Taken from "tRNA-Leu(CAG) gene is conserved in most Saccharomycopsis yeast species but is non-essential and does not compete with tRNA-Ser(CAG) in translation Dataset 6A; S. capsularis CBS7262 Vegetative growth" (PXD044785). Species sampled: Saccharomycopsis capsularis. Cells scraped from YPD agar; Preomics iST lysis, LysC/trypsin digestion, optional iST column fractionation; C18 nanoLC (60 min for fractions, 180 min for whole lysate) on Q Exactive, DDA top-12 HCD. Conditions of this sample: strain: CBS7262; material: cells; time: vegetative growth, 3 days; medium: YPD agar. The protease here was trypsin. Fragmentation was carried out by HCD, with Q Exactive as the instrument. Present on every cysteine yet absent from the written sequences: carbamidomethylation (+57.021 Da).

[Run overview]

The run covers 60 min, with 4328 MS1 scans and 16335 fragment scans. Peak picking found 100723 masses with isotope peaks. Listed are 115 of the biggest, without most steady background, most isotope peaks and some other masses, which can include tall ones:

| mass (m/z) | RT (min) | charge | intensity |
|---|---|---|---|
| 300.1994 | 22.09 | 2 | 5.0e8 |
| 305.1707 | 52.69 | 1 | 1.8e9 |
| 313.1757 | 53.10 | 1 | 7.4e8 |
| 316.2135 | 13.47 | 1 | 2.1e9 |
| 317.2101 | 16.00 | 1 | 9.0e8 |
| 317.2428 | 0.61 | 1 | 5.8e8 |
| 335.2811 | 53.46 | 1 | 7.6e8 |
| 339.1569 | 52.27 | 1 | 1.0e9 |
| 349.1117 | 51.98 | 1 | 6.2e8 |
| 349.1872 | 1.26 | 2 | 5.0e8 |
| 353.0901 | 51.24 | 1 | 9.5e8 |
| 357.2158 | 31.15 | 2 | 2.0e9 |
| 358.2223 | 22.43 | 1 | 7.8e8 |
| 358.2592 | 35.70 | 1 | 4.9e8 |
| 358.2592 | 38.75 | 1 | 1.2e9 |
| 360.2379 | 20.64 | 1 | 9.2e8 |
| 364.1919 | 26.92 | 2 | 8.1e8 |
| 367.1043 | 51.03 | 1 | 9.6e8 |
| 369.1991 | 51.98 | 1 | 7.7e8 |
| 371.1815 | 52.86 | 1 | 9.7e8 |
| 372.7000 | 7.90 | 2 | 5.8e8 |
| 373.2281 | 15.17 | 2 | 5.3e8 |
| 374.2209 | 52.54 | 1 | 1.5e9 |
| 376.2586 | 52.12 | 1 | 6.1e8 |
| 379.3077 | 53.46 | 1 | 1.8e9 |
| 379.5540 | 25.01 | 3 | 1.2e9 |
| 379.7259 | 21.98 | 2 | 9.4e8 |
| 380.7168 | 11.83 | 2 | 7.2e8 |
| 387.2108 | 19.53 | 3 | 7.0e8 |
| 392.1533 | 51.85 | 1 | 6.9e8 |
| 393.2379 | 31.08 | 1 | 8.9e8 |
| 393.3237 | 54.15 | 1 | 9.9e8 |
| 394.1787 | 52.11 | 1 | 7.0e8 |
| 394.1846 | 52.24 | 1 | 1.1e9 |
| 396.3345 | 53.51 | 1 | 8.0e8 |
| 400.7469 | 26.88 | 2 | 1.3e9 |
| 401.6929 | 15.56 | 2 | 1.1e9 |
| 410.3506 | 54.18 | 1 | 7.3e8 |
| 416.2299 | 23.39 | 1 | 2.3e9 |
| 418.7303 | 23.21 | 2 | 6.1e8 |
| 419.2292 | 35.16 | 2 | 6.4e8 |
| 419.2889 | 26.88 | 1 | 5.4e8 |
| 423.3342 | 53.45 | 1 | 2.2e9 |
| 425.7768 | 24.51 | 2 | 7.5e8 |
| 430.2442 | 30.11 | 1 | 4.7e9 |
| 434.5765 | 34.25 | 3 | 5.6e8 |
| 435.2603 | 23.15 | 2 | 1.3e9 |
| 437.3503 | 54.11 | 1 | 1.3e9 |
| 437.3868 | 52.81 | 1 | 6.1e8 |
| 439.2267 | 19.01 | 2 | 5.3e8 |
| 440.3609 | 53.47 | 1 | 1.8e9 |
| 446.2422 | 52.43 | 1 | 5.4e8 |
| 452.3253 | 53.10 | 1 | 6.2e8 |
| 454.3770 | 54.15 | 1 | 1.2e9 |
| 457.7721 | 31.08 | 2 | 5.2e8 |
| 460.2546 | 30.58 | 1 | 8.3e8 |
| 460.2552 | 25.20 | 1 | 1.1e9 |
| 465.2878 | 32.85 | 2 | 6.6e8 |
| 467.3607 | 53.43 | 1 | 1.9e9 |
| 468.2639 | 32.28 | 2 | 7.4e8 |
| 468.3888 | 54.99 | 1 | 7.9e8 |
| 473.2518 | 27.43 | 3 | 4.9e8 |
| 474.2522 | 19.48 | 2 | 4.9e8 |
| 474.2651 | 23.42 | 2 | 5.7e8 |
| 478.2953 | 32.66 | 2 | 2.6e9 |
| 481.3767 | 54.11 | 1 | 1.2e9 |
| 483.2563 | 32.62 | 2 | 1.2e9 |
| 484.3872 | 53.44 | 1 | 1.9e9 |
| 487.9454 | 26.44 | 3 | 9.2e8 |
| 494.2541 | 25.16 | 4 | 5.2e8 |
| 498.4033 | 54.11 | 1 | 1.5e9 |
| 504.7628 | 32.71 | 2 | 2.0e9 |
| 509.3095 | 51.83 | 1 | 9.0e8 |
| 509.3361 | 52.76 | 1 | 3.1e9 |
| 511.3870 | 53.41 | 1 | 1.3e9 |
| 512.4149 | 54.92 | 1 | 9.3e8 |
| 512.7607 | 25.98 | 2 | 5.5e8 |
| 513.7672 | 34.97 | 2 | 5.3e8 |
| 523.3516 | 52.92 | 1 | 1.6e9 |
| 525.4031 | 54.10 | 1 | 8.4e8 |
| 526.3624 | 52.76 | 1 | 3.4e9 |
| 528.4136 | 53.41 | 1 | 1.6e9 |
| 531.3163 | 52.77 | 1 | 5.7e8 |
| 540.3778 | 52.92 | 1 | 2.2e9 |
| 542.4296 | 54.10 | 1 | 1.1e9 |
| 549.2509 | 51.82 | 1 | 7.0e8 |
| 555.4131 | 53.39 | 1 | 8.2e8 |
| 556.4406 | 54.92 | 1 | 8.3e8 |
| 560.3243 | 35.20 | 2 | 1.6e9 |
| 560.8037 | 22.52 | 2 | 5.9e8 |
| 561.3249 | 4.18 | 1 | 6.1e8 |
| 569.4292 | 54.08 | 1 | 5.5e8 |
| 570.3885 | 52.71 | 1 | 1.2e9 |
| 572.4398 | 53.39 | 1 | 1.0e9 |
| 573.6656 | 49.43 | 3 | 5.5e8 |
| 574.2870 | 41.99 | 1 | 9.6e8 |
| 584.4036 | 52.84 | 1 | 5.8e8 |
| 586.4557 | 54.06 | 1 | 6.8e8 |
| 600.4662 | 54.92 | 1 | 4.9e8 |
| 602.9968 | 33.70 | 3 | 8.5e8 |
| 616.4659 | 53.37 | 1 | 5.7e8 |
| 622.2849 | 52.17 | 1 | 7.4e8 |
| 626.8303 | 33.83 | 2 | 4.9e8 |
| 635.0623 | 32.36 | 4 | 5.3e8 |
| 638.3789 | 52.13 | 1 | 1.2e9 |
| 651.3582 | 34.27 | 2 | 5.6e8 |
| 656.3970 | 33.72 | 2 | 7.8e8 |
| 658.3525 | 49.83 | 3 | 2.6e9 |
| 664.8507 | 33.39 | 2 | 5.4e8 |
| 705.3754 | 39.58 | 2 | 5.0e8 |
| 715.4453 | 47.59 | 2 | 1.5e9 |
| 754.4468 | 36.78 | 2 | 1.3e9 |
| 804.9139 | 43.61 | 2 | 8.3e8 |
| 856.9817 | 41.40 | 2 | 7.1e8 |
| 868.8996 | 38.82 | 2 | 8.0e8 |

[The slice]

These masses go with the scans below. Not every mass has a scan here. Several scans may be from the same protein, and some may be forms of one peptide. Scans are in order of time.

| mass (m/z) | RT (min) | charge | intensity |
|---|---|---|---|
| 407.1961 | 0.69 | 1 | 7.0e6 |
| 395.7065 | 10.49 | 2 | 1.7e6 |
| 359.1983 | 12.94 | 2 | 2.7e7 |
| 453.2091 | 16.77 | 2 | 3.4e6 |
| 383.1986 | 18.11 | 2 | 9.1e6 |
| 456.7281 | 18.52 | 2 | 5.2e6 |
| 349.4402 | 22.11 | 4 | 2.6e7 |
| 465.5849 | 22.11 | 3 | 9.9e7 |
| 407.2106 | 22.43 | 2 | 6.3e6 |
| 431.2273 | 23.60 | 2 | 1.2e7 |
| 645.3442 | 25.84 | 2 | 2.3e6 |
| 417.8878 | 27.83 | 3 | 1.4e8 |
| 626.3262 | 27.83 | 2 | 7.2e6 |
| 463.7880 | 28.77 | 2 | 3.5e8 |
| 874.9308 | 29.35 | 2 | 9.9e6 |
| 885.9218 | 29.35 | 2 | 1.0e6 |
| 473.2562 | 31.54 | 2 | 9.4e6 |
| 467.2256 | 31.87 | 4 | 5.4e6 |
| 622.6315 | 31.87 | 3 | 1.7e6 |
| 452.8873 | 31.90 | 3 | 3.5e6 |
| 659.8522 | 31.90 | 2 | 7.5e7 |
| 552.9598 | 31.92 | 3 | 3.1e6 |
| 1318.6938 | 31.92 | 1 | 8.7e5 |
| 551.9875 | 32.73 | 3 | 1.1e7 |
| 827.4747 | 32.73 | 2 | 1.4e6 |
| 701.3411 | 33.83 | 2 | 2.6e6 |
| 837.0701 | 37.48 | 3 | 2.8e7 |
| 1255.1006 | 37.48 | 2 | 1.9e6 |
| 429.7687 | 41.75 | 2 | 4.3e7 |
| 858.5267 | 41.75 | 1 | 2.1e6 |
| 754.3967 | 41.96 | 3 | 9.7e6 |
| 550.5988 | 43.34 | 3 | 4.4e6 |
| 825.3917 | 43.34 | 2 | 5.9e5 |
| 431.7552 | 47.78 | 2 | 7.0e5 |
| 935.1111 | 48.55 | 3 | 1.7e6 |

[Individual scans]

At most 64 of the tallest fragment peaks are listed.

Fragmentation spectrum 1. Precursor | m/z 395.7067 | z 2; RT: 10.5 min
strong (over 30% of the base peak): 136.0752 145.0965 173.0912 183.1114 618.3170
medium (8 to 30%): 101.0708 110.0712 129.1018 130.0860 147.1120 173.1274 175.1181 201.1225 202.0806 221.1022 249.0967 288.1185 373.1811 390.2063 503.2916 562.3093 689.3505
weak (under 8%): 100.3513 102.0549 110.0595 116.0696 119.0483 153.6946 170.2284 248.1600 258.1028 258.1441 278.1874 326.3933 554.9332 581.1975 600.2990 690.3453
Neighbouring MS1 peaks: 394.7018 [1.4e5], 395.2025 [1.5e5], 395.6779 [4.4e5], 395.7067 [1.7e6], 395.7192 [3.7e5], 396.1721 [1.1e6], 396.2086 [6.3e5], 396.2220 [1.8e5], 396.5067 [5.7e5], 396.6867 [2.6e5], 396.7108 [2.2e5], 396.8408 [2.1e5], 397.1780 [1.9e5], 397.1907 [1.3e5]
Best match: TADLNTR
Confidence in the match: 99%
Source protein: rRNA biogenesis protein RRP5 (DASC09_036590, A0AAV5QNT4, Saccharomycopsis crataegensis)
Fragment assignments: 145.0965 = a2+; 173.0912 = b2+; 175.1181 = y1+; 288.1185 = b3+; 373.1811 = y3-NH3+; 390.2063 = y3+; 503.2916 = y4+; 618.3170 = y5+; 689.3505 = y6+

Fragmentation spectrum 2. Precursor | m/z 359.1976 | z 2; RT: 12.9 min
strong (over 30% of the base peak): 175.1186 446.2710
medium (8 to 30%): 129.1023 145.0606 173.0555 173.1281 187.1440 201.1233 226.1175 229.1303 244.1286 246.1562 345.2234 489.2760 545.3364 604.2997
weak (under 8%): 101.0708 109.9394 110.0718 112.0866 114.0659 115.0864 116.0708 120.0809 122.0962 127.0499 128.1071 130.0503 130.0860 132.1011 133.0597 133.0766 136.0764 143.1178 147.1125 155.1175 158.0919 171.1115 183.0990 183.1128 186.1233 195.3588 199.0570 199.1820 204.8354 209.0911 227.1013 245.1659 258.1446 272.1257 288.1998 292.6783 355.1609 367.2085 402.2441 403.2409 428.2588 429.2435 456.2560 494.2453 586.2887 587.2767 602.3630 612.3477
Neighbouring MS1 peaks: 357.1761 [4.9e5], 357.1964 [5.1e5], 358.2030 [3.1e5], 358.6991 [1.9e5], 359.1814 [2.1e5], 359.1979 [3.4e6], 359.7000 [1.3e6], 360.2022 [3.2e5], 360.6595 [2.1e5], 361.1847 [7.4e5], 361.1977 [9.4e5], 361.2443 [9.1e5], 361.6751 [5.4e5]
Best match: DGVTVAR
Confidence in the match: 99%
Source protein: Chaperone ATPase (DASC09_038760, A0AAV5QPB2, Saccharomycopsis crataegensis)
Fragment assignments: 112.0866 = imm R-NH3; 143.1178 = int. VA-CO; 145.0606 = a2+; 158.0919 = y1-NH3+; 171.1115 = int. VA; 173.0555 = b2+; 173.1281 = int. VT-CO; 175.1186 = y1+; 183.1128 = int. VT-H2O; 201.1233 = int. VT; 229.1303 = y2-NH3+; 244.1286 = a3+; 246.1562 = y2+; 258.1446 = int. GVT; 272.1257 = b3+; 292.6783 = y6-H2O++; 345.2234 = y3+; 355.1609 = b4-H2O+; 428.2588 = y4-H2O+; 429.2435 = y4-NH3+; 446.2710 = y4+; 545.3364 = y5+; 602.3630 = y6+

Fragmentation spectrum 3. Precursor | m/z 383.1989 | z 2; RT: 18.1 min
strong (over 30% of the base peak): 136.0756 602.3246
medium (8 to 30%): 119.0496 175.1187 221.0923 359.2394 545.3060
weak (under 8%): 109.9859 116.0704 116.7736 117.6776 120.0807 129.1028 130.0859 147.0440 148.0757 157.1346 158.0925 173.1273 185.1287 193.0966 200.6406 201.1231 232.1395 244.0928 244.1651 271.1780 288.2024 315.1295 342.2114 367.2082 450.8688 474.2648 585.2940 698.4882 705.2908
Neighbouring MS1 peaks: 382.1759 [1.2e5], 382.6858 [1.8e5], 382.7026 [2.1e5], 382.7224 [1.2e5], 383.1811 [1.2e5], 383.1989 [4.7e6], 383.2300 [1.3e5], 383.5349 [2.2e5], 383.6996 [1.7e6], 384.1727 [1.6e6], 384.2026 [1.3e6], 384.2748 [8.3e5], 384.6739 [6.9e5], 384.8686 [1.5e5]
Best match: YGADALR
Confidence in the match: 99%
Source protein: Isoleucine--tRNA ligase, cytoplasmic (DASC09_033390, A0AAV5QNI8, Saccharomycopsis crataegensis)
Fragment assignments: 136.0756 = imm Y; 157.1346 = int. AL-CO; 158.0925 = y1-NH3+; 175.1187 = y1+; 185.1287 = int. AL; 193.0966 = a2+; 221.0923 = b2+; 244.0928 = int. GAD; 271.1780 = y2-NH3+; 288.2024 = y2+; 315.1295 = int. GADA; 342.2114 = y3-NH3+; 359.2394 = y3+; 474.2648 = y4+; 545.3060 = y5+; 585.2940 = y6-NH3+; 602.3246 = y6+

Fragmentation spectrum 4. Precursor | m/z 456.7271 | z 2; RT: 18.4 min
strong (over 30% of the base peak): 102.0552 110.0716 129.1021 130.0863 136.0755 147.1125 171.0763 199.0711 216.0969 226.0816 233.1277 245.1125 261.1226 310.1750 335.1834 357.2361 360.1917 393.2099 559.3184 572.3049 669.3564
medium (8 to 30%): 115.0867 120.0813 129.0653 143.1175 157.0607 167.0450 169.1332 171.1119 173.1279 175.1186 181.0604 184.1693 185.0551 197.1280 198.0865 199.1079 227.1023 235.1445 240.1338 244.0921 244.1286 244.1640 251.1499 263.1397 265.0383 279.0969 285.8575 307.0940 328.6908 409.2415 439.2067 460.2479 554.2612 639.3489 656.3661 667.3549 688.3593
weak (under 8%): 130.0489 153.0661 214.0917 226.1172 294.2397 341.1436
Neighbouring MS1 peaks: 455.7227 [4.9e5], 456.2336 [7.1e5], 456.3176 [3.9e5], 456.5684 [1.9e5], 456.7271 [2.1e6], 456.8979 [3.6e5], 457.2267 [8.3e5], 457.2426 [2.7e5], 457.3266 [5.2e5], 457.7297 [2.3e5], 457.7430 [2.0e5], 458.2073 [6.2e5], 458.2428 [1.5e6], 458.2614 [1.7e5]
Best match: NEPYVYK
Confidence in the match: 80%
Source protein: Small ribosomal subunit protein uS2 (RPS0, A0AAV5QVG1, Saccharomycopsis crataegensis), if the peptide is right
Fragment assignments: 102.0552 = imm E; 129.1021 = y1-H2O+; 130.0863 = y1-NH3+; 136.0755 = imm Y; 147.1125 = y1+; 216.0969 = a2+; 226.0816 = b2-H2O+; 244.0921 = b2+; 310.1750 = y2+; 335.1834 = y5++; 341.1436 = b3+; 360.1917 = int. PYV; 409.2415 = y3+; 572.3049 = y4+; 669.3564 = y5+

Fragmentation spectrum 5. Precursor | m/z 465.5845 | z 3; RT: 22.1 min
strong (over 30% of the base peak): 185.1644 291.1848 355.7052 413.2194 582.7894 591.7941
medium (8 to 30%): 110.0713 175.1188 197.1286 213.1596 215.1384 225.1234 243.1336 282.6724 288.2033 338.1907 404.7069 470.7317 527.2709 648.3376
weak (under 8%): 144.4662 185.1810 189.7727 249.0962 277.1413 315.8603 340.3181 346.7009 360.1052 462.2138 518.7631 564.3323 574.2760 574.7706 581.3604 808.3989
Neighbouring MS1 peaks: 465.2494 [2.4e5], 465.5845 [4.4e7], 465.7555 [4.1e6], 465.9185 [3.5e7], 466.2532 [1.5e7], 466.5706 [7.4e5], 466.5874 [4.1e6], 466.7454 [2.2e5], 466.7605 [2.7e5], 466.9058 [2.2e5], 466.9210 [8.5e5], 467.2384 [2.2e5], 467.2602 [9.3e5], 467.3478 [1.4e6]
Best match: VIEIDDEHRLR
Confidence in the match: 99%
Source protein: 40S ribosomal protein S6 (DASC09_037600, A0AAV5QPE7, Saccharomycopsis crataegensis)
Fragment assignments: 110.0713 = imm H; 175.1188 = y1+; 185.1644 = a2+; 213.1596 = b2+; 215.1384 = int. IE-CO; 225.1234 = int. IE-H2O; 243.1336 = int. IE; 282.6724 = y4-NH3++; 288.2033 = y2+; 291.1848 = y4++; 346.7009 = y5-H2O++; 355.7052 = y5++; 360.1052 = int. DDE; 404.7069 = y6-NH3++; 413.2194 = y6++; 462.2138 = y7-NH3++; 470.7317 = y7++; 518.7631 = y8-NH3++; 527.2709 = y8++; 564.3323 = y4-NH3+; 581.3604 = y4+; 582.7894 = y9-H2O++; 591.7941 = y9++; 648.3376 = y10++; 808.3989 = y6-NH3+

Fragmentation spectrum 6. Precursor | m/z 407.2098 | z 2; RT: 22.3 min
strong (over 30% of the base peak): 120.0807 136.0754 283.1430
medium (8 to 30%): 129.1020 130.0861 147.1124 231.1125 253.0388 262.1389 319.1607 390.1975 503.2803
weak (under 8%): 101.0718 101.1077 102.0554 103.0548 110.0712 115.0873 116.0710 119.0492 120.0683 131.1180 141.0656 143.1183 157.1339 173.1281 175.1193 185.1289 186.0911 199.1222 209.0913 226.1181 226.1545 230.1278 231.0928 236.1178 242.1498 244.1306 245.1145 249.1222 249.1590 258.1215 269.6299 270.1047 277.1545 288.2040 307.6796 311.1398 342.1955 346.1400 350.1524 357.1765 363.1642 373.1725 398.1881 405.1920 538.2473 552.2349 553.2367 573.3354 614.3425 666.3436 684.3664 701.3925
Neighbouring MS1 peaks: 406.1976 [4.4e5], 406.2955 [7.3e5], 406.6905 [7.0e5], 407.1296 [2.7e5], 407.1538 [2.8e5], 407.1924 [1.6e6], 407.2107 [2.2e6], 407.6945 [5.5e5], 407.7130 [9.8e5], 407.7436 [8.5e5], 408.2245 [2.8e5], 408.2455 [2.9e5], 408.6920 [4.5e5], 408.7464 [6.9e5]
Best match: FYIAGDK
Confidence in the match: 99%
Source protein: H/ACA ribonucleoprotein complex subunit (DASC09_012650, A0AAV5QG85, Saccharomycopsis crataegensis)
Fragment assignments: 101.1077 = imm K; 120.0807 = imm F; 129.1020 = y1-H2O+; 130.0861 = y1-NH3+; 136.0754 = imm Y; 147.1124 = y1+; 157.1339 = int. IA-CO; 185.1289 = int. IA; 242.1498 = int. IAG; 244.1306 = y2-H2O+; 245.1145 = y2-NH3+; 249.1590 = int. YI-CO; 262.1389 = y2+; 277.1545 = int. YI; 283.1430 = a2+; 311.1398 = b2+; 319.1607 = y3+; 357.1765 = int. IAGD; 373.1725 = y4-NH3+; 390.1975 = y4+; 503.2803 = y5+; 666.3436 = y6+

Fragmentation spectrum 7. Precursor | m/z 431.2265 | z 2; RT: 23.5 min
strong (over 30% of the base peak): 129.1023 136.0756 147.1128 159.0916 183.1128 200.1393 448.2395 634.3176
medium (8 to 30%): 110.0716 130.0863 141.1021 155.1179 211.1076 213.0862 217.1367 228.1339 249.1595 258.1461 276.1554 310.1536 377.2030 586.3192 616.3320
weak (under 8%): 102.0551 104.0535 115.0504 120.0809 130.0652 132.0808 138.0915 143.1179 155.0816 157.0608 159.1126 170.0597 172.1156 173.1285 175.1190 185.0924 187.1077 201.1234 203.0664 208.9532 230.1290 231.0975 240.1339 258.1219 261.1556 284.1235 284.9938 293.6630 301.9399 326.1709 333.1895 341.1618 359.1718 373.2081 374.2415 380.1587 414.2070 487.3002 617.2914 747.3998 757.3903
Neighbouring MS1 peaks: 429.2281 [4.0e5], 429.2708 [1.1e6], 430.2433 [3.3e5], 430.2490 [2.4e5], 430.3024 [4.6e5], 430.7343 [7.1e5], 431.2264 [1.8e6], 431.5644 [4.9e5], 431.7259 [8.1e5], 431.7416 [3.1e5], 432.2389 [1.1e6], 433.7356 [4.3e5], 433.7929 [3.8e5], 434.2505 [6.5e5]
Best match: NLWATEK
Confidence in the match: 99%
Source protein: Valine--tRNA ligase, mitochondrial (DASC09_010410, A0AAV5QGC9, Saccharomycopsis crataegensis)
Fragment assignments: 102.0551 = imm E; 129.1023 = y1-H2O+; 130.0863 = y1-NH3+; 147.1128 = y1+; 159.0916 = imm W; 200.1393 = a2+; 211.1076 = b2-NH3+; 213.0862 = int. TE-H2O; 228.1339 = b2+; 230.1290 = int. WA-CO; 231.0975 = int. TE; 258.1219 = int. WA; 258.1461 = y2-H2O+; 276.1554 = y2+; 341.1618 = int. WAT-H2O; 359.1718 = int. WAT; 377.2030 = y3+; 448.2395 = y4+; 617.2914 = y5-NH3+; 634.3176 = y5+; 747.3998 = y6+

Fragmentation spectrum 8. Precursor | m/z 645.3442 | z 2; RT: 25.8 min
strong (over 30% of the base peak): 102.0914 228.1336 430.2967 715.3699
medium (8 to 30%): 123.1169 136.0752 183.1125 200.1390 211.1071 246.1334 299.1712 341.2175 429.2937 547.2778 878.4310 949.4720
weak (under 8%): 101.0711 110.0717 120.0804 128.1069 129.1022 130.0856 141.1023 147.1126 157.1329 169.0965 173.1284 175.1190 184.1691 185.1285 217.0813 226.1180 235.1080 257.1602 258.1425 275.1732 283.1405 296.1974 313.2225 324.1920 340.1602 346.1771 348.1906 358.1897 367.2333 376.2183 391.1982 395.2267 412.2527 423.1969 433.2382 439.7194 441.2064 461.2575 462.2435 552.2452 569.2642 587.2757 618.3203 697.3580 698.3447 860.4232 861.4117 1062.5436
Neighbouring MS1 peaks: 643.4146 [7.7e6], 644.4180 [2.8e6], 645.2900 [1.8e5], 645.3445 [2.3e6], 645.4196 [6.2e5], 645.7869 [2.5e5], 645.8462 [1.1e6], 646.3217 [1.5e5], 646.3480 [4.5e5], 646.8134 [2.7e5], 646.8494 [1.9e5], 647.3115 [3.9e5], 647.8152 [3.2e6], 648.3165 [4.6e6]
Best match: LNIAYPANGTQK
Confidence in the match: 99%
Source protein: 40S ribosomal protein S6 (DASC09_037600, A0AAV5QPE7, Saccharomycopsis crataegensis)
Fragment assignments: 101.0711 = imm Q; 129.1022 = y1-H2O+; 130.0856 = y1-NH3+; 136.0752 = imm Y; 141.1023 = int. PA-CO; 147.1126 = y1+; 157.1329 = int. IA-CO; 169.0965 = int. PA; 185.1285 = int. IA; 200.1390 = a2+; 211.1071 = b2-NH3+; 228.1336 = b2+; 235.1080 = int. AY; 257.1602 = y2-H2O+; 258.1425 = y2-NH3+; 275.1732 = y2+; 283.1405 = int. PAN; 299.1712 = int. NIA; 313.2225 = a3+; 324.1920 = b3-NH3+; 340.1602 = int. PANG; 341.2175 = b3+; 348.1906 = int. IAY; 358.1897 = y7++; 376.2183 = y3+; 395.2267 = b4-NH3+; 412.2527 = b4+; 433.2382 = y4+; 439.7194 = y8++; 441.2064 = int. PANGT; 547.2778 = y5+; 569.2642 = int. PANGTQ; 618.3203 = y6+; 697.3580 = y7-H2O+; 698.3447 = y7-NH3+; 715.3699 = y7+; 860.4232 = y8-H2O+; 861.4117 = y8-NH3+; 878.4310 = y8+; 949.4720 = y9+; 1062.5436 = y10+

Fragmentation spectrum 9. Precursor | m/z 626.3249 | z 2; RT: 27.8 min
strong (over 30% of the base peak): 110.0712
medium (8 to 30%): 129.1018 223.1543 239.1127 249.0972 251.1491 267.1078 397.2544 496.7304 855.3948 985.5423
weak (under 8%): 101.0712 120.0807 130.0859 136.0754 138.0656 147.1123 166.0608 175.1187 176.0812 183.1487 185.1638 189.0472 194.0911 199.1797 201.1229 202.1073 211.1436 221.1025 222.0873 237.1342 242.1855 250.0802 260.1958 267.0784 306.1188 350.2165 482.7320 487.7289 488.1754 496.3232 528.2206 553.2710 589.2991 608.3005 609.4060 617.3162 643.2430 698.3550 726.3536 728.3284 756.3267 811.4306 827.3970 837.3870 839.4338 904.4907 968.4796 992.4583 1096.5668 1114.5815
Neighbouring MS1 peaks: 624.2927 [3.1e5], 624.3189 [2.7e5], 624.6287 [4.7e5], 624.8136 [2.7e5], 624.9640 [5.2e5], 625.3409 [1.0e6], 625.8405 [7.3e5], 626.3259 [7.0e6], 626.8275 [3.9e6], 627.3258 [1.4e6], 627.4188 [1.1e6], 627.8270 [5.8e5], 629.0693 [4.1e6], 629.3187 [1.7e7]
Best match: HEGGFDLVHIK
Confidence in the match: 99%
Source protein: 40S ribosomal protein S4 (DASC09_021130, A0AAV5QIW6, Saccharomycopsis crataegensis)
Fragment assignments: 110.0712 = imm H; 120.0807 = imm F; 129.1018 = y1-H2O+; 130.0859 = y1-NH3+; 147.1123 = y1+; 223.1543 = int. HI-CO; 237.1342 = int. VH; 239.1127 = a2+; 242.1855 = y2-H2O+; 249.0972 = b2-H2O+; 251.1491 = int. HI; 260.1958 = y2+; 267.1078 = b2+; 306.1188 = b3-H2O+; 350.2165 = int. LVH; 397.2544 = y3+; 487.7289 = b9-H2O++; 496.3232 = y4+; 496.7304 = b9++; 528.2206 = b5+; 553.2710 = b10++; 609.4060 = y5+; 617.3162 = p-H2O++; 643.2430 = b6+; 728.3284 = a7+; 756.3267 = b7+; 827.3970 = a8+; 837.3870 = b8-H2O+; 855.3948 = b8+; 985.5423 = y9+; 992.4583 = b9+; 1096.5668 = y10-H2O+; 1114.5815 = y10+

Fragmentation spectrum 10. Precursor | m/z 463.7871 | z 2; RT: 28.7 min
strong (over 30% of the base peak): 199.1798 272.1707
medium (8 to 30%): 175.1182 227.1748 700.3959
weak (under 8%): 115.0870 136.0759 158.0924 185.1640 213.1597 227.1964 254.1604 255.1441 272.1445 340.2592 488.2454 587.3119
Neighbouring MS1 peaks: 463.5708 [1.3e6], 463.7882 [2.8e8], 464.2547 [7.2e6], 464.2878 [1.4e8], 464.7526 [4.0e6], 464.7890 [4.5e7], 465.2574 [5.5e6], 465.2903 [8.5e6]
Best match: LIIVTDPR
Confidence in the match: 99%
Source protein: Small ribosomal subunit protein uS2 (RPS0, A0AAV5QVG1, Saccharomycopsis crataegensis)
Fragment assignments: 158.0924 = y1-NH3+; 175.1182 = y1+; 185.1640 = int. IV-CO; 199.1798 = a2+; 213.1597 = int. IV; 227.1748 = b2+; 254.1604 = y2-H2O+; 255.1441 = y2-NH3+; 272.1707 = y2+; 340.2592 = b3+; 488.2454 = y4+; 587.3119 = y5+; 700.3959 = y6+

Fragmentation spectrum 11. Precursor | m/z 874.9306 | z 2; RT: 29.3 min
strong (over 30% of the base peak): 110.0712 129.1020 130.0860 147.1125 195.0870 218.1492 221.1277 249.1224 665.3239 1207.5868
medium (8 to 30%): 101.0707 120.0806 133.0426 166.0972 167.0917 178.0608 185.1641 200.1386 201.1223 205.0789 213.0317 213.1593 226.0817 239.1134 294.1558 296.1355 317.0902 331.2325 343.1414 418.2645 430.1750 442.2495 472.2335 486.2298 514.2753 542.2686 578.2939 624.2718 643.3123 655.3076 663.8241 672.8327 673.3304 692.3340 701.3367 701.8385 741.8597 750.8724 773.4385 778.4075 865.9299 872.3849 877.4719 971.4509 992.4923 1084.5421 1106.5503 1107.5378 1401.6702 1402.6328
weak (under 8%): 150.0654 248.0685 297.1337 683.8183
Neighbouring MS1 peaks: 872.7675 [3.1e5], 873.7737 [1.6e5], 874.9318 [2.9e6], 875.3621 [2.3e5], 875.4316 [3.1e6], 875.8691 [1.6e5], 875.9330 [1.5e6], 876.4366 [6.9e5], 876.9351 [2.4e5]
Best match: TFVGHTNDVLSCSIAK
Confidence in the match: 99%
Source protein: Small ribosomal subunit protein RACK1 (DASC09_035280, A0AAV5QN41, Saccharomycopsis crataegensis)
Fragment assignments: 110.0712 = imm H; 120.0806 = imm F; 129.1020 = y1-H2O+; 130.0860 = y1-NH3+; 133.0426 = imm C(cam); 147.1125 = y1+; 167.0917 = int. GH-CO; 185.1641 = int. VL-CO; 195.0870 = int. GH; 200.1386 = y2-H2O+; 201.1223 = y2-NH3+; 213.1593 = int. VL; 218.1492 = y2+; 221.1277 = a2+; 239.1134 = int. HT; 248.0685 = int. SC; 249.1224 = b2+; 294.1558 = int. VGH; 296.1355 = int. GHT; 331.2325 = y3+; 418.2645 = y4+; 486.2298 = b9++; 514.2753 = a5+; 542.2686 = b5+; 578.2939 = y5+; 643.3123 = b6+; 663.8241 = y12-H2O++; 665.3239 = y6+; 672.8327 = y12++; 673.3304 = y12++ M+1; 692.3340 = y13-H2O++; 701.3367 = y13++; 701.8385 = y13++ M+1; 741.8597 = y14-H2O++; 750.8724 = y14++; 778.4075 = y7+; 865.9299 = p-H2O++; 872.3849 = b8+; 877.4719 = y8+; 971.4509 = b9+; 992.4923 = y9+; 1084.5421 = b10+; 1106.5503 = y10+; 1207.5868 = y11+; 1401.6702 = y13+

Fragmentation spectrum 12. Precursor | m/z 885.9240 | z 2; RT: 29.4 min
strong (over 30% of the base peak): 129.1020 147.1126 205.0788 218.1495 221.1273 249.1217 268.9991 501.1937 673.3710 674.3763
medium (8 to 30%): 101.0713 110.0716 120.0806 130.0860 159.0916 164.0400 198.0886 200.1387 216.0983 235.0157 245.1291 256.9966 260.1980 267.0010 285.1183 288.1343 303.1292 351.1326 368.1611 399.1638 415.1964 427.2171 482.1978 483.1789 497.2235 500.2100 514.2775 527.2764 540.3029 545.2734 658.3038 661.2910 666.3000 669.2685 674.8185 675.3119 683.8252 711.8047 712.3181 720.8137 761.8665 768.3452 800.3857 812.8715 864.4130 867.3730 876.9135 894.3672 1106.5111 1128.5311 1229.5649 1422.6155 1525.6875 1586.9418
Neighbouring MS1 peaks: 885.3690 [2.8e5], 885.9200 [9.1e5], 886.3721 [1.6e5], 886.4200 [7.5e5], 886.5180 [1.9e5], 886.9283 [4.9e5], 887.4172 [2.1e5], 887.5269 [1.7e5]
Relative to scan 11, the neutral mass is about 21.99 Da heavier. The peaks in common include that scan's b2+, y1+ and y2+. Shifted by that mass, divided by the ion's charge: scan 11's b8+ to 894.3672, b9++ to 497.2235, b10+ to 1106.5111, y10+ to 1128.5311, y11+ to 1229.5649.
Best match: TFVGHTNDVLSCSIAK and a sodium ion in place of a proton (+21.982 Da), position not fixed by the fragments
Confidence in the match: 90%
Source protein: Small ribosomal subunit protein RACK1 (DASC09_035280, A0AAV5QN41, Saccharomycopsis crataegensis)
Fragment assignments: 110.0716 = imm H; 120.0806 = imm F; 129.1020 = y1-H2O+; 130.0860 = y1-NH3+; 147.1126 = y1+; 200.1387 = y2-H2O+; 218.1495 = y2+; 221.1273 = a2+; 249.1217 = b2+; 497.2235 = b9++; 674.8185 = y12-H2O++; 675.3119 = y12-NH3++; 683.8252 = y12++; 711.8047 = b13-H2O++; 720.8137 = b13++; 761.8665 = y14++; 768.3452 = b14-H2O++; 812.8715 = b15++; 876.9135 = p-H2O++; 894.3672 = b8+; 1106.5111 = b10+; 1128.5311 = y10+; 1229.5649 = y11+; 1422.6155 = b13-H2O+

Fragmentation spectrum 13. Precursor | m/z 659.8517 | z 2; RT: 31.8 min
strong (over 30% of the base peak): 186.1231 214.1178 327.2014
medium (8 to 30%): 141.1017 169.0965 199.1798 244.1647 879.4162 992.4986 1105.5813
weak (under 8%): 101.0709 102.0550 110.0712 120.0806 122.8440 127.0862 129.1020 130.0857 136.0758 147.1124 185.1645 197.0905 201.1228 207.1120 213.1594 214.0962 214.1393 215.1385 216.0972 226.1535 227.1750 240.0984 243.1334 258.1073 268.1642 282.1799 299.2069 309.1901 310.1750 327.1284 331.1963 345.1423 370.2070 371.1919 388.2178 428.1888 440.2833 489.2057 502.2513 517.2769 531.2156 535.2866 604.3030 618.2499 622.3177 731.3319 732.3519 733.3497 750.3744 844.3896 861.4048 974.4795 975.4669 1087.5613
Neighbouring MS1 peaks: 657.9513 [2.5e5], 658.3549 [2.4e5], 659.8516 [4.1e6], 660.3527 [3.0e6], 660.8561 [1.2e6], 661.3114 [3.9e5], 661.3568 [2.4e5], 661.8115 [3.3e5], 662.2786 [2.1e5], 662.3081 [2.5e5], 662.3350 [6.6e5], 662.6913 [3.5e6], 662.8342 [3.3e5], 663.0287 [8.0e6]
Best match: NVLIEQSFGSPK
Confidence in the match: 99%
Source protein: Chaperone ATPase (DASC09_038760, A0AAV5QPB2, Saccharomycopsis crataegensis)
Fragment assignments: 101.0709 = imm Q; 102.0550 = imm E; 120.0806 = imm F; 129.1020 = y1-H2O+; 130.0857 = y1-NH3+; 147.1124 = y1+; 185.1645 = int. VL-CO; 186.1231 = a2+; 197.0905 = b2-NH3+; 199.1798 = int. LI-CO; 213.1594 = int. VL; 214.1178 = b2+; 215.1385 = int. IE-CO; 216.0972 = int. QS; 226.1535 = y2-H2O+; 227.1750 = int. LI; 240.0984 = int. EQ-H2O; 243.1334 = int. IE; 244.1647 = y2+; 258.1073 = int. EQ; 299.2069 = a3+; 309.1901 = b3-H2O+; 310.1750 = b3-NH3+; 327.2014 = b3+; 331.1963 = y3+; 370.2070 = y4-H2O+; 371.1919 = y4-NH3+; 388.2178 = y4+; 440.2833 = b4+; 517.2769 = y5-H2O+; 535.2866 = y5+; 604.3030 = y6-H2O+; 622.3177 = y6+; 733.3497 = y7-NH3+; 750.3744 = y7+; 861.4048 = y8-H2O+; 879.4162 = y8+; 975.4669 = y9-NH3+; 992.4986 = y9+; 1105.5813 = y10+

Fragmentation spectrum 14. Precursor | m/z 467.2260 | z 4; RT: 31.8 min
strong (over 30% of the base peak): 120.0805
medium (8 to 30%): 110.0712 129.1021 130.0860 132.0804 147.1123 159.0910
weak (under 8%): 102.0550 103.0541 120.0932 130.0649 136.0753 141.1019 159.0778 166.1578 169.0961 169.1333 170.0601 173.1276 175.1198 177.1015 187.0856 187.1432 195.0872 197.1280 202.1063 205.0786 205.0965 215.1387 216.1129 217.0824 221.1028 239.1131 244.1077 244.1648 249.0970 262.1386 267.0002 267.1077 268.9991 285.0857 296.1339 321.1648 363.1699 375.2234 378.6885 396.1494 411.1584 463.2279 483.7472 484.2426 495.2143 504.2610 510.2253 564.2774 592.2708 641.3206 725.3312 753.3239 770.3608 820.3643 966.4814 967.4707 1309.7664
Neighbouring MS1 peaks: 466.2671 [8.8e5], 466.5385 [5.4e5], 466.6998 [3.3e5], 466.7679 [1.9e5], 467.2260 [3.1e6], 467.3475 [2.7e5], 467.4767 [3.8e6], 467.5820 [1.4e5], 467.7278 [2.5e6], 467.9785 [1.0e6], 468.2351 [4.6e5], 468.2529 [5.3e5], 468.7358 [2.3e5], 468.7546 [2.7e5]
Best match: FGWDTHGVPVEHEIDK
Confidence in the match: 98%
Source protein: Isoleucine--tRNA ligase, cytoplasmic (DASC09_033390, A0AAV5QNI8, Saccharomycopsis crataegensis)
Fragment assignments: 102.0550 = imm E; 110.0712 = imm H; 120.0805 = imm F; 129.1021 = y1-H2O+; 130.0860 = y1-NH3+; 147.1123 = y1+; 159.0910 = imm W; 169.1333 = int. VP-CO; 177.1015 = a2+; 187.0856 = b2-H2O+; 195.0872 = int. HG; 197.1280 = int. VP; 205.0965 = b2+; 216.1129 = int. GW-CO; 217.0824 = int. DT; 221.1028 = int. TH-H2O; 239.1131 = int. TH; 244.1077 = int. GW; 249.0970 = int. EH-H2O; 262.1386 = y2+; 267.1077 = int. EH; 296.1339 = int. THG; 321.1648 = y5++; 375.2234 = y3+; 396.1494 = int. EHE; 411.1584 = int. DTHG; 463.2279 = int. PVEH; 483.7472 = y8++; 495.2143 = int. VEHE; 504.2610 = y4+; 592.2708 = int. PVEHE; 641.3206 = y5+; 770.3608 = y6+; 966.4814 = y8+

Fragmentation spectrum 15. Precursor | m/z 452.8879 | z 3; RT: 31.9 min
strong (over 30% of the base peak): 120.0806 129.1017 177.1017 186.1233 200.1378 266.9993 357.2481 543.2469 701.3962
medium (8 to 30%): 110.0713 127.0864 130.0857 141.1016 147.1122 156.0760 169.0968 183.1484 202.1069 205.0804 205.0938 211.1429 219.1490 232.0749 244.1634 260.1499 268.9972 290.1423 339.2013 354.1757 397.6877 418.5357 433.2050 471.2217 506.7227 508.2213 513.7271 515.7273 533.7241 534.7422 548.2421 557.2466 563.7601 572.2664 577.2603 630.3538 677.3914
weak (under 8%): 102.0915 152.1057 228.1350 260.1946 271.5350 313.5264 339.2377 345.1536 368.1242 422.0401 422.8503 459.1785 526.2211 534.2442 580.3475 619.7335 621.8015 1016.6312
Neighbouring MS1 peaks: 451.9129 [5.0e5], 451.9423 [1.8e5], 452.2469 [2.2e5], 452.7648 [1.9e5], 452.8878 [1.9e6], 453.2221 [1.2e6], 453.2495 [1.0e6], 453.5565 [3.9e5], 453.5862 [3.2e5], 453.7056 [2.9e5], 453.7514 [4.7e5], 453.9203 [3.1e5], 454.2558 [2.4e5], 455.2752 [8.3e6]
Best match: NVLIEQSFGSPK with a calcium ion in place of two protons (+37.947 Da) (unlocalised)
Confidence in the match: 50%
Source protein: Chaperone ATPase (DASC09_038760, A0AAV5QPB2, Saccharomycopsis crataegensis), if the peptide is right
Fragment assignments: 120.0806 = imm F; 129.1017 = y1-H2O+; 130.0857 = y1-NH3+; 147.1122 = y1+; 186.1233 = a2+; 244.1634 = y2+; 459.1785 = y8++; 506.7227 = y9-H2O++; 515.7273 = y9++; 563.7601 = y10-NH3++; 572.2664 = y10++; 621.8015 = y11++

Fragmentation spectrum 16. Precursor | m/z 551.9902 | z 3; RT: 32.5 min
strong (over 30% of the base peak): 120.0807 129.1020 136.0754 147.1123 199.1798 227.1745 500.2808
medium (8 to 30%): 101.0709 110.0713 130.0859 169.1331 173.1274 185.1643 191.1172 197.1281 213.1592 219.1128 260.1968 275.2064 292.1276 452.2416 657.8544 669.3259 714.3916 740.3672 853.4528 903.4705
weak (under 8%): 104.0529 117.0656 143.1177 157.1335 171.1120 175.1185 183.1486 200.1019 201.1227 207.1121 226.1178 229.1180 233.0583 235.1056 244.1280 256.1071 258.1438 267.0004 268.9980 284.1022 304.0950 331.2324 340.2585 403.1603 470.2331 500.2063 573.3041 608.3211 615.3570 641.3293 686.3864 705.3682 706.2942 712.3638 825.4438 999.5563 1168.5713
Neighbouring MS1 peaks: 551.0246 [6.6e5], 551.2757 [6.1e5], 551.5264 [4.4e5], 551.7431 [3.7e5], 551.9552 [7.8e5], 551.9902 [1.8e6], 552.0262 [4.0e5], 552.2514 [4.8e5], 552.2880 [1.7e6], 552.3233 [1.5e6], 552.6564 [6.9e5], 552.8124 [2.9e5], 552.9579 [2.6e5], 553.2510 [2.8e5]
Relative to scan 10, this peptide measures about 727.39 Da heavier. Recurring here: scan 10's b2+ and b3+. Moved by the same mass: that scan's y2+ to 999.5563 (y9+ here).
Best match: LIIVTDPRTDAQAIK
Confidence in the match: 99%
Source protein: Small ribosomal subunit protein uS2 (RPS0, A0AAV5QVG1, Saccharomycopsis crataegensis)
Fragment assignments: 101.0709 = imm Q; 129.1020 = y1-H2O+; 130.0859 = y1-NH3+; 147.1123 = y1+; 199.1798 = a2+; 227.1745 = b2+; 260.1968 = y2+; 331.2324 = y3+; 340.2585 = b3+; 470.2331 = int. TDPR; 500.2808 = y9++; 608.3211 = y11++; 657.8544 = y12++; 669.3259 = int. PRTDAQ; 714.3916 = y13++; 999.5563 = y9+

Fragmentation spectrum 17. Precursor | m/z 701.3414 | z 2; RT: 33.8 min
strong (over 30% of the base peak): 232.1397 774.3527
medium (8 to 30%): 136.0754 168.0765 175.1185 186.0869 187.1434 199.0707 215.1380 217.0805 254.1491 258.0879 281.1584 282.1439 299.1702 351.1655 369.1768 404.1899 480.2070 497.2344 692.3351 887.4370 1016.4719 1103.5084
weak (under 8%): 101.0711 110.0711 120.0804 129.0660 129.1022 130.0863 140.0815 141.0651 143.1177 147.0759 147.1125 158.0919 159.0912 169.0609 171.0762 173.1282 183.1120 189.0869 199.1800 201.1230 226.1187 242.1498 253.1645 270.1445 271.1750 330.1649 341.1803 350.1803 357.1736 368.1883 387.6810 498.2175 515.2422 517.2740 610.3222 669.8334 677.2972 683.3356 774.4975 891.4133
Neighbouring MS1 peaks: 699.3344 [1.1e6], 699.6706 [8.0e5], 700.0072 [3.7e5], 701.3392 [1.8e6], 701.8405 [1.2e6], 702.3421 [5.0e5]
Best match: QGISELPCIGDGR
Confidence in the match: 99%
Source protein: Dihydroxy-acid dehydratase (DASC09_054400, A0AAV5QU43, Saccharomycopsis crataegensis)
Fragment assignments: 101.0711 = a1+; 158.0919 = a2+; 168.0765 = b2-H2O+; 169.0609 = b2-NH3+; 173.1282 = int. IS-CO; 175.1185 = y1+; 183.1120 = int. IS-H2O; 186.0869 = b2+; 189.0869 = int. SE-CO; 199.0707 = int. SE-H2O; 201.1230 = int. IS; 217.0805 = int. SE; 232.1397 = y2+; 258.0879 = int. PC; 271.1750 = a3+; 281.1584 = b3-H2O+; 282.1439 = b3-NH3+; 299.1702 = b3+; 330.1649 = int. ISE; 368.1883 = b4-H2O+; 369.1768 = b4-NH3+; 387.6810 = y7++; 404.1899 = y4+; 497.2344 = b5-H2O+; 498.2175 = b5-NH3+; 515.2422 = b5+; 517.2740 = y5+; 610.3222 = b6-H2O+; 677.2972 = y6+; 692.3351 = p-H2O++; 774.3527 = y7+; 887.4370 = y8+; 1016.4719 = y9+; 1103.5084 = y10+

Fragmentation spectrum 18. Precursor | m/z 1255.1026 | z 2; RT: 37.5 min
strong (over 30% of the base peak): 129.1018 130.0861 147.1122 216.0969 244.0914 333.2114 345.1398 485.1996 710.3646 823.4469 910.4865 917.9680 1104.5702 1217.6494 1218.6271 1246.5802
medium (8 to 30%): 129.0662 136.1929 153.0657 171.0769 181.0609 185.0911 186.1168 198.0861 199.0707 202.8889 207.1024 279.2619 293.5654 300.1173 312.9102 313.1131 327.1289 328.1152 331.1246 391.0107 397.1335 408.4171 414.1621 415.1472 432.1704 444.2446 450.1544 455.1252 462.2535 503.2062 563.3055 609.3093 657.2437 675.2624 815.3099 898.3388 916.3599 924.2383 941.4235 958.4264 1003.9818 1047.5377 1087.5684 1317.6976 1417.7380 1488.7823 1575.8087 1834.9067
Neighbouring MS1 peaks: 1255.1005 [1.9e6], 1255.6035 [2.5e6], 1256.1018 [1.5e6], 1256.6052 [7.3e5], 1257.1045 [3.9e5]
Best match: TNESAGDGTTSATVLGHSIFTESVK
Confidence in the match: 99%
Source protein: Chaperone ATPase (DASC09_038760, A0AAV5QPB2, Saccharomycopsis crataegensis)
Fragment assignments: 129.0662 = int. AG; 129.1018 = y1-H2O+; 130.0861 = y1-NH3+; 147.1122 = y1+; 198.0861 = b2-H2O+; 199.0707 = b2-NH3+; 216.0969 = b2+; 244.0914 = int. NE; 313.1131 = int. NES-H2O; 327.1289 = b3-H2O+; 328.1152 = b3-NH3+; 331.1246 = int. NES; 333.2114 = y3+; 345.1398 = b3+; 414.1621 = b4-H2O+; 415.1472 = b4-NH3+; 432.1704 = b4+; 444.2446 = y4-H2O+; 462.2535 = y4+; 485.1996 = b5-H2O+; 503.2062 = b5+; 563.3055 = y5+; 657.2437 = b7-H2O+; 675.2624 = b7+; 710.3646 = y6+; 815.3099 = b9-H2O+; 823.4469 = y7+; 910.4865 = y8+; 916.3599 = b10-H2O+; 917.9680 = y18++; 1047.5377 = y9+; 1104.5702 = y10+; 1217.6494 = y11+; 1246.5802 = p-NH3++; 1488.7823 = y14+; 1575.8087 = y15+

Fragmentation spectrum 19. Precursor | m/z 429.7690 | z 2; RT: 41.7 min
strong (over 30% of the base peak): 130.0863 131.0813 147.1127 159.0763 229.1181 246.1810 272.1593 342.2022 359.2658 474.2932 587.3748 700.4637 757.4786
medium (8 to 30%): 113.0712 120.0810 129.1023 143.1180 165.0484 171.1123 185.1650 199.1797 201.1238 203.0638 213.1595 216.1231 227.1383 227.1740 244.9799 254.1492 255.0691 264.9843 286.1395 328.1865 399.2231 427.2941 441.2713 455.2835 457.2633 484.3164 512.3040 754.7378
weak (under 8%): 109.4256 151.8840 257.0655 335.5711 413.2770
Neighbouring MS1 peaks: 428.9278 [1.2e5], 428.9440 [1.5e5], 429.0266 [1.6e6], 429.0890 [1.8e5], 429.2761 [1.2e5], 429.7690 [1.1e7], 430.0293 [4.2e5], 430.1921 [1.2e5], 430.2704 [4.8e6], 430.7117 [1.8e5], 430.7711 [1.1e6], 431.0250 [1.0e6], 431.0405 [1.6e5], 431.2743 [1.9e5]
Best match: TGLLDLVK
Confidence in the match: 99%
Source protein: Bifunctional phosphoribosylaminoimidazolecarboxamide formyltransferase/IMP cyclohydrolase (DASC09_018750, A0AAV5QJJ6, Saccharomycopsis crataegensis)
Fragment assignments: 129.1023 = y1-H2O+; 130.0863 = y1-NH3+; 131.0813 = a2+; 143.1180 = int. GL-CO; 147.1127 = y1+; 159.0763 = b2+; 171.1123 = int. GL; 185.1650 = int. LV-CO; 199.1797 = int. LL-CO; 201.1238 = int. LD-CO; 213.1595 = int. LV; 227.1740 = int. LL; 229.1181 = int. LD; 246.1810 = y2+; 254.1492 = b3-H2O+; 272.1593 = b3+; 328.1865 = int. DLV; 342.2022 = int. LLD; 359.2658 = y3+; 399.2231 = int. GLLD; 441.2713 = int. LDLV; 455.2835 = int. LLDL; 457.2633 = y4-NH3+; 474.2932 = y4+; 587.3748 = y5+; 700.4637 = y6+; 757.4786 = y7+

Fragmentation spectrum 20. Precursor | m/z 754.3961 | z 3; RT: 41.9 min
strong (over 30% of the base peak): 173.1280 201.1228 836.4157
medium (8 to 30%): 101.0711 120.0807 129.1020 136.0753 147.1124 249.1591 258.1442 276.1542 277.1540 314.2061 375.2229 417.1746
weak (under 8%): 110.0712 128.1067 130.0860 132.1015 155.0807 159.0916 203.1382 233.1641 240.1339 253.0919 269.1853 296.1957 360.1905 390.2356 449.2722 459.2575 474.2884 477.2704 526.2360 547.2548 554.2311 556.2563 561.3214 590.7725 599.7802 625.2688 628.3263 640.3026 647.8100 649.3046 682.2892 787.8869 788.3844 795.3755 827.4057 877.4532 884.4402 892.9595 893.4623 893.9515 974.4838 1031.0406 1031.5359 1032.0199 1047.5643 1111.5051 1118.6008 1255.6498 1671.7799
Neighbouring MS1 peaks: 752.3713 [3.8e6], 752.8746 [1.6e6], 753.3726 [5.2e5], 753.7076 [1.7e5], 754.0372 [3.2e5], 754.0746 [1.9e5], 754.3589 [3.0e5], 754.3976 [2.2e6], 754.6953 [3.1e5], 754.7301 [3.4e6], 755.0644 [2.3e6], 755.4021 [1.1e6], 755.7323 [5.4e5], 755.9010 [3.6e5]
Best match: unknown

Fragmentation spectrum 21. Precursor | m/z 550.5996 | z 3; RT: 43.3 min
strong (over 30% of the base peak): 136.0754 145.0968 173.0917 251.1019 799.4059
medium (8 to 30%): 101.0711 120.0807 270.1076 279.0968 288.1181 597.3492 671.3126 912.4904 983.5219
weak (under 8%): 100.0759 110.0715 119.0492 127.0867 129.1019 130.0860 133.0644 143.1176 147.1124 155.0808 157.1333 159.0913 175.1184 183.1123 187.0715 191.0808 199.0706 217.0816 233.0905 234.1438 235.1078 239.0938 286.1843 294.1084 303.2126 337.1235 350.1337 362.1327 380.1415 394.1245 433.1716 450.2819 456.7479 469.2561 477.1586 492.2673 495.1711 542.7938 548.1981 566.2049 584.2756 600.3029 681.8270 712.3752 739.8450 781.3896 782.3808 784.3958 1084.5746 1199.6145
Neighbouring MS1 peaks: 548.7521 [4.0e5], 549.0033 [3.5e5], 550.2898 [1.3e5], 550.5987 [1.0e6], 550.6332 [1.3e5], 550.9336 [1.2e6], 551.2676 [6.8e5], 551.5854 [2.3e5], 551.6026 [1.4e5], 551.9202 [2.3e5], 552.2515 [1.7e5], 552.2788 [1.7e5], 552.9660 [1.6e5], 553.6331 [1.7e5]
Best match: TADYDTAISDFFRK
Confidence in the match: 99%
Source protein: Bifunctional phosphoribosylaminoimidazolecarboxamide formyltransferase/IMP cyclohydrolase (DASC09_018750, A0AAV5QJJ6, Saccharomycopsis crataegensis)
Fragment assignments: 120.0807 = imm F; 129.1019 = y1-H2O+; 130.0860 = y1-NH3+; 136.0754 = imm Y; 145.0968 = a2+; 147.1124 = y1+; 155.0808 = b2-H2O+; 173.0917 = b2+; 187.0715 = int. AD; 199.0706 = int. DT-H2O; 217.0816 = int. DT; 251.1019 = int. DY-CO; 270.1076 = b3-H2O+; 279.0968 = int. DY; 286.1843 = y2-NH3+; 288.1181 = b3+; 303.2126 = y2+; 350.1337 = int. ADY; 362.1327 = int. YDT-H2O; 380.1415 = int. YDT; 394.1245 = int. DYD; 433.1716 = b4-H2O+; 450.2819 = y3+; 456.7479 = y7++; 492.2673 = y8++; 495.1711 = int. DYDT; 542.7938 = y9++; 548.1981 = b5-H2O+; 566.2049 = b5+; 597.3492 = y4+; 600.3029 = y10++; 712.3752 = y5+; 781.3896 = y6-H2O+; 782.3808 = y6-NH3+; 799.4059 = y6+; 912.4904 = y7+; 983.5219 = y8+; 1084.5746 = y9+

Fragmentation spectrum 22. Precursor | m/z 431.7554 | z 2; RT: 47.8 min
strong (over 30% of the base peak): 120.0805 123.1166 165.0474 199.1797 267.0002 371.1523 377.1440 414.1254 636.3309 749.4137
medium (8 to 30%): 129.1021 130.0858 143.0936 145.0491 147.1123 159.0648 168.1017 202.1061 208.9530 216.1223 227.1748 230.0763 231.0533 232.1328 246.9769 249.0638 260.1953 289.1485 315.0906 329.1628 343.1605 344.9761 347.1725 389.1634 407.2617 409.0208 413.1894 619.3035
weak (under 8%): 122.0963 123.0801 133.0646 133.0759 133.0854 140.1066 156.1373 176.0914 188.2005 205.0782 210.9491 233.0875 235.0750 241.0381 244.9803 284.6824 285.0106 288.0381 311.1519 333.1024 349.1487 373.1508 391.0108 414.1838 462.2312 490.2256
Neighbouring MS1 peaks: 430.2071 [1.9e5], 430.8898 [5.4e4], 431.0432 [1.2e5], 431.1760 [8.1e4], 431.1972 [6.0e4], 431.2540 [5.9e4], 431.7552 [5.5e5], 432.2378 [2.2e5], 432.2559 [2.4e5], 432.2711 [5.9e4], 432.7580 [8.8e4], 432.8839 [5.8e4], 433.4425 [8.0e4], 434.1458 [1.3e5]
Best match: LLNDFLK
Confidence in the match: 80%
Source protein: Uncharacterized protein (DASC09_038840, A0AAV5QPG4, Saccharomycopsis crataegensis), if the peptide is right
Fragment assignments: 120.0805 = imm F; 129.1021 = y1-H2O+; 130.0858 = y1-NH3+; 147.1123 = y1+; 199.1797 = a2+; 227.1748 = b2+; 260.1953 = y2+; 343.1605 = int. LND; 377.1440 = int. NDF; 407.2617 = y3+; 490.2256 = int. LNDF; 619.3035 = y5-NH3+; 636.3309 = y5+; 749.4137 = y6+

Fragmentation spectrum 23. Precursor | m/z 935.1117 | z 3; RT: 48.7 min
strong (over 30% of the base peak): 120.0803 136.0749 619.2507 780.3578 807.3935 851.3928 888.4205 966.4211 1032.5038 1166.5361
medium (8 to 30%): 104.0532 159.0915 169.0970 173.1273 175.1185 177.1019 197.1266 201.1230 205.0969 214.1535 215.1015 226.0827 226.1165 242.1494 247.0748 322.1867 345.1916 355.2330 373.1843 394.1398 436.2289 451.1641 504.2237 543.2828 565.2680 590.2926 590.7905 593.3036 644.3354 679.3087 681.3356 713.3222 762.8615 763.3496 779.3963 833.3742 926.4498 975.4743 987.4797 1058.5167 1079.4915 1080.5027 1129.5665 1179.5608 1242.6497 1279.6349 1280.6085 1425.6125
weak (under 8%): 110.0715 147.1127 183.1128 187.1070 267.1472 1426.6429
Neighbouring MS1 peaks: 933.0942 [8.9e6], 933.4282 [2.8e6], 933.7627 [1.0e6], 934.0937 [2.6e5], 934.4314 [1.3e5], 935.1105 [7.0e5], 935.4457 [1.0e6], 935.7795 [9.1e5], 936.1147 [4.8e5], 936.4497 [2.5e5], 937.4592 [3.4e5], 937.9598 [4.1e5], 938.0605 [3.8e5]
Best match: VRTDATFP[+15.9949]AGFMDVISLDATNENFR
Confidence in the match: 85%
Close rivals: VRTDATFPAGFM[+15.9949]DVISLDATNENFR (10%)
Source protein: 40S ribosomal protein S4 (DASC09_021130, A0AAV5QIW6, Saccharomycopsis crataegensis)
Fragment assignments (best match): 104.0532 = imm M; 120.0803 = b2-NH3++; 173.1273 = int. IS-CO; 175.1185 = y1+; 177.1019 = int. GF-CO; 183.1128 = int. IS-H2O; 187.1070 = int. DV-CO; 201.1230 = int. IS; 205.0969 = int. GF; 215.1015 = int. DV; 247.0748 = int. MD; 322.1867 = y2+; 394.1398 = int. FMD; 436.2289 = y3+; 451.1641 = int. GFMD; 543.2828 = b5+; 565.2680 = y4+; 590.2926 = b11++; 644.3354 = b6+; 679.3087 = y5+; 681.3356 = y12-NH3++; 713.3222 = b13++; 762.8615 = b14++; 763.3496 = y6-NH3+; 780.3578 = y6+; 833.3742 = y7-H2O+; 851.3928 = y7+; 966.4211 = y8+; 975.4743 = b9+; 1032.5038 = b10+; 1079.4915 = y9+; 1080.5027 = y19++; 1166.5361 = y10+; 1179.5608 = b11+; 1279.6349 = y11+; 1425.6125 = b13+

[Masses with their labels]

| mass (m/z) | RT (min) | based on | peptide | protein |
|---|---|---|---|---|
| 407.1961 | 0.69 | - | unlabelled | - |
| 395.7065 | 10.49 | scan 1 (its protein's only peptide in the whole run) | TADLNTR | rRNA biogenesis protein RRP5 (A0AAV5QNT4) (rests on one peptide) |
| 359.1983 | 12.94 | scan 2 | DGVTVAR | Chaperone ATPase (A0AAV5QPB2) |
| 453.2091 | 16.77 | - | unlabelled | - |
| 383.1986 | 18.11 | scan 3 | YGADALR | Isoleucine--tRNA ligase, cytoplasmic (A0AAV5QNI8) |
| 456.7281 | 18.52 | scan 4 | NEPYVYK (uncertain) | RPS0, if the peptide is right |
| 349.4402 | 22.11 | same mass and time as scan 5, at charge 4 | VIEIDDEHRLR | 40S ribosomal protein S6 (A0AAV5QPE7) |
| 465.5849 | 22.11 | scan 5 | VIEIDDEHRLR | 40S ribosomal protein S6 (A0AAV5QPE7) |
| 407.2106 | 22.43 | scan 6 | FYIAGDK | H/ACA ribonucleoprotein complex subunit (A0AAV5QG85) |
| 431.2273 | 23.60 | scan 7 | NLWATEK | Valine--tRNA ligase, mitochondrial (A0AAV5QGC9) |
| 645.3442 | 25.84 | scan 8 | LNIAYPANGTQK | 40S ribosomal protein S6 (A0AAV5QPE7) |
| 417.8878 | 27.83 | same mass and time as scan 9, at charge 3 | HEGGFDLVHIK | 40S ribosomal protein S4 (A0AAV5QIW6) |
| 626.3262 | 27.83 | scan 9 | HEGGFDLVHIK | 40S ribosomal protein S4 (A0AAV5QIW6) |
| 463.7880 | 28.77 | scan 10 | LIIVTDPR | RPS0 |
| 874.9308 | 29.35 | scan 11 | TFVGHTNDVLSCSIAK | Small ribosomal subunit protein RACK1 (A0AAV5QN41) |
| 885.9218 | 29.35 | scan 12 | TFVGHTNDVLSCSIAK, carrying a sodium ion in place of a proton (+21.982 Da) at an undetermined site | Small ribosomal subunit protein RACK1 (A0AAV5QN41) |
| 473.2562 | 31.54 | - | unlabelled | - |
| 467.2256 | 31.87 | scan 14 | FGWDTHGVPVEHEIDK | Isoleucine--tRNA ligase, cytoplasmic (A0AAV5QNI8) |
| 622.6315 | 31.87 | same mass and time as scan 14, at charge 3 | FGWDTHGVPVEHEIDK | Isoleucine--tRNA ligase, cytoplasmic (A0AAV5QNI8) |
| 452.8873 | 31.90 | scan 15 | NVLIEQSFGSPK and a calcium ion in place of two protons (+37.947 Da), position not fixed by the fragments (uncertain) | Chaperone ATPase (A0AAV5QPB2), if the peptide is right |
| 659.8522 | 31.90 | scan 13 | NVLIEQSFGSPK | Chaperone ATPase (A0AAV5QPB2) |
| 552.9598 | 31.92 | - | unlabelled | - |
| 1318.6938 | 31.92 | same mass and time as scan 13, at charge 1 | NVLIEQSFGSPK | Chaperone ATPase (A0AAV5QPB2) |
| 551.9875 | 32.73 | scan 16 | LIIVTDPRTDAQAIK | RPS0 |
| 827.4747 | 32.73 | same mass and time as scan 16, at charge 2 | LIIVTDPRTDAQAIK | RPS0 |
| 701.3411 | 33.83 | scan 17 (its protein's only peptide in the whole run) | QGISELPCIGDGR | Dihydroxy-acid dehydratase (A0AAV5QU43) (rests on one peptide) |
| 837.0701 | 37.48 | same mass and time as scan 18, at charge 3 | TNESAGDGTTSATVLGHSIFTESVK | Chaperone ATPase (A0AAV5QPB2) |
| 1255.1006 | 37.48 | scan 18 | TNESAGDGTTSATVLGHSIFTESVK | Chaperone ATPase (A0AAV5QPB2) |
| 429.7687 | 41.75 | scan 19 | TGLLDLVK | Bifunctional phosphoribosylaminoimidazolecarboxamide formyltransferase/IMP cyclohydrolase (A0AAV5QJJ6) |
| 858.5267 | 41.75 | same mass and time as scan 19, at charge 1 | TGLLDLVK | Bifunctional phosphoribosylaminoimidazolecarboxamide formyltransferase/IMP cyclohydrolase (A0AAV5QJJ6) |
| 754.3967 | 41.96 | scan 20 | unlabelled | - |
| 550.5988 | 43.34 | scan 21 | TADYDTAISDFFRK | Bifunctional phosphoribosylaminoimidazolecarboxamide formyltransferase/IMP cyclohydrolase (A0AAV5QJJ6) |
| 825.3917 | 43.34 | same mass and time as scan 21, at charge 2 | TADYDTAISDFFRK | Bifunctional phosphoribosylaminoimidazolecarboxamide formyltransferase/IMP cyclohydrolase (A0AAV5QJJ6) |
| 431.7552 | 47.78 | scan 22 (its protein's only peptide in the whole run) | LLNDFLK (uncertain) | Uncharacterized protein (A0AAV5QPG4), if the peptide is right (rests on one peptide) |
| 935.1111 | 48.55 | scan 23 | VRTDATFP[+15.9949]AGFMDVISLDATNENFR (site uncertain) | 40S ribosomal protein S4 (A0AAV5QIW6) |

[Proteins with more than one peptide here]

- Scans 2, 13 and 18: 3 peptides of Chaperone ATPase (DASC09_038760, A0AAV5QPB2, Saccharomycopsis crataegensis). These scans cover residues 58-69, 73-79 and 102-126 of its 571 residues. Scan 15 may belong here too.
- Scans 3 and 14: 2 peptides of Isoleucine--tRNA ligase, cytoplasmic (DASC09_033390, A0AAV5QNI8, Saccharomycopsis crataegensis). These scans cover residues 84-99 and 621-627 of its 1074 residues.
- Scans 5 and 8: 2 peptides of 40S ribosomal protein S6 (DASC09_037600, A0AAV5QPE7, Saccharomycopsis crataegensis). These scans cover residues 3-25 of its 237 residues.
- Scans 9 and 23: 2 peptides of 40S ribosomal protein S4 (DASC09_021130, A0AAV5QIW6, Saccharomycopsis crataegensis). These scans cover residues 76-100 and 201-211 of its 263 residues.
- Scans 10 and 16: 2 peptides of Small ribosomal subunit protein uS2 (RPS0, A0AAV5QVG1, Saccharomycopsis crataegensis). These scans cover residues 120-134 of its 267 residues. Scan 4 may belong here too.
- Scans 19 and 21: 2 peptides of Bifunctional phosphoribosylaminoimidazolecarboxamide formyltransferase/IMP cyclohydrolase (DASC09_018750, A0AAV5QJJ6, Saccharomycopsis crataegensis). These scans cover residues 15-22 and 179-192 of its 589 residues.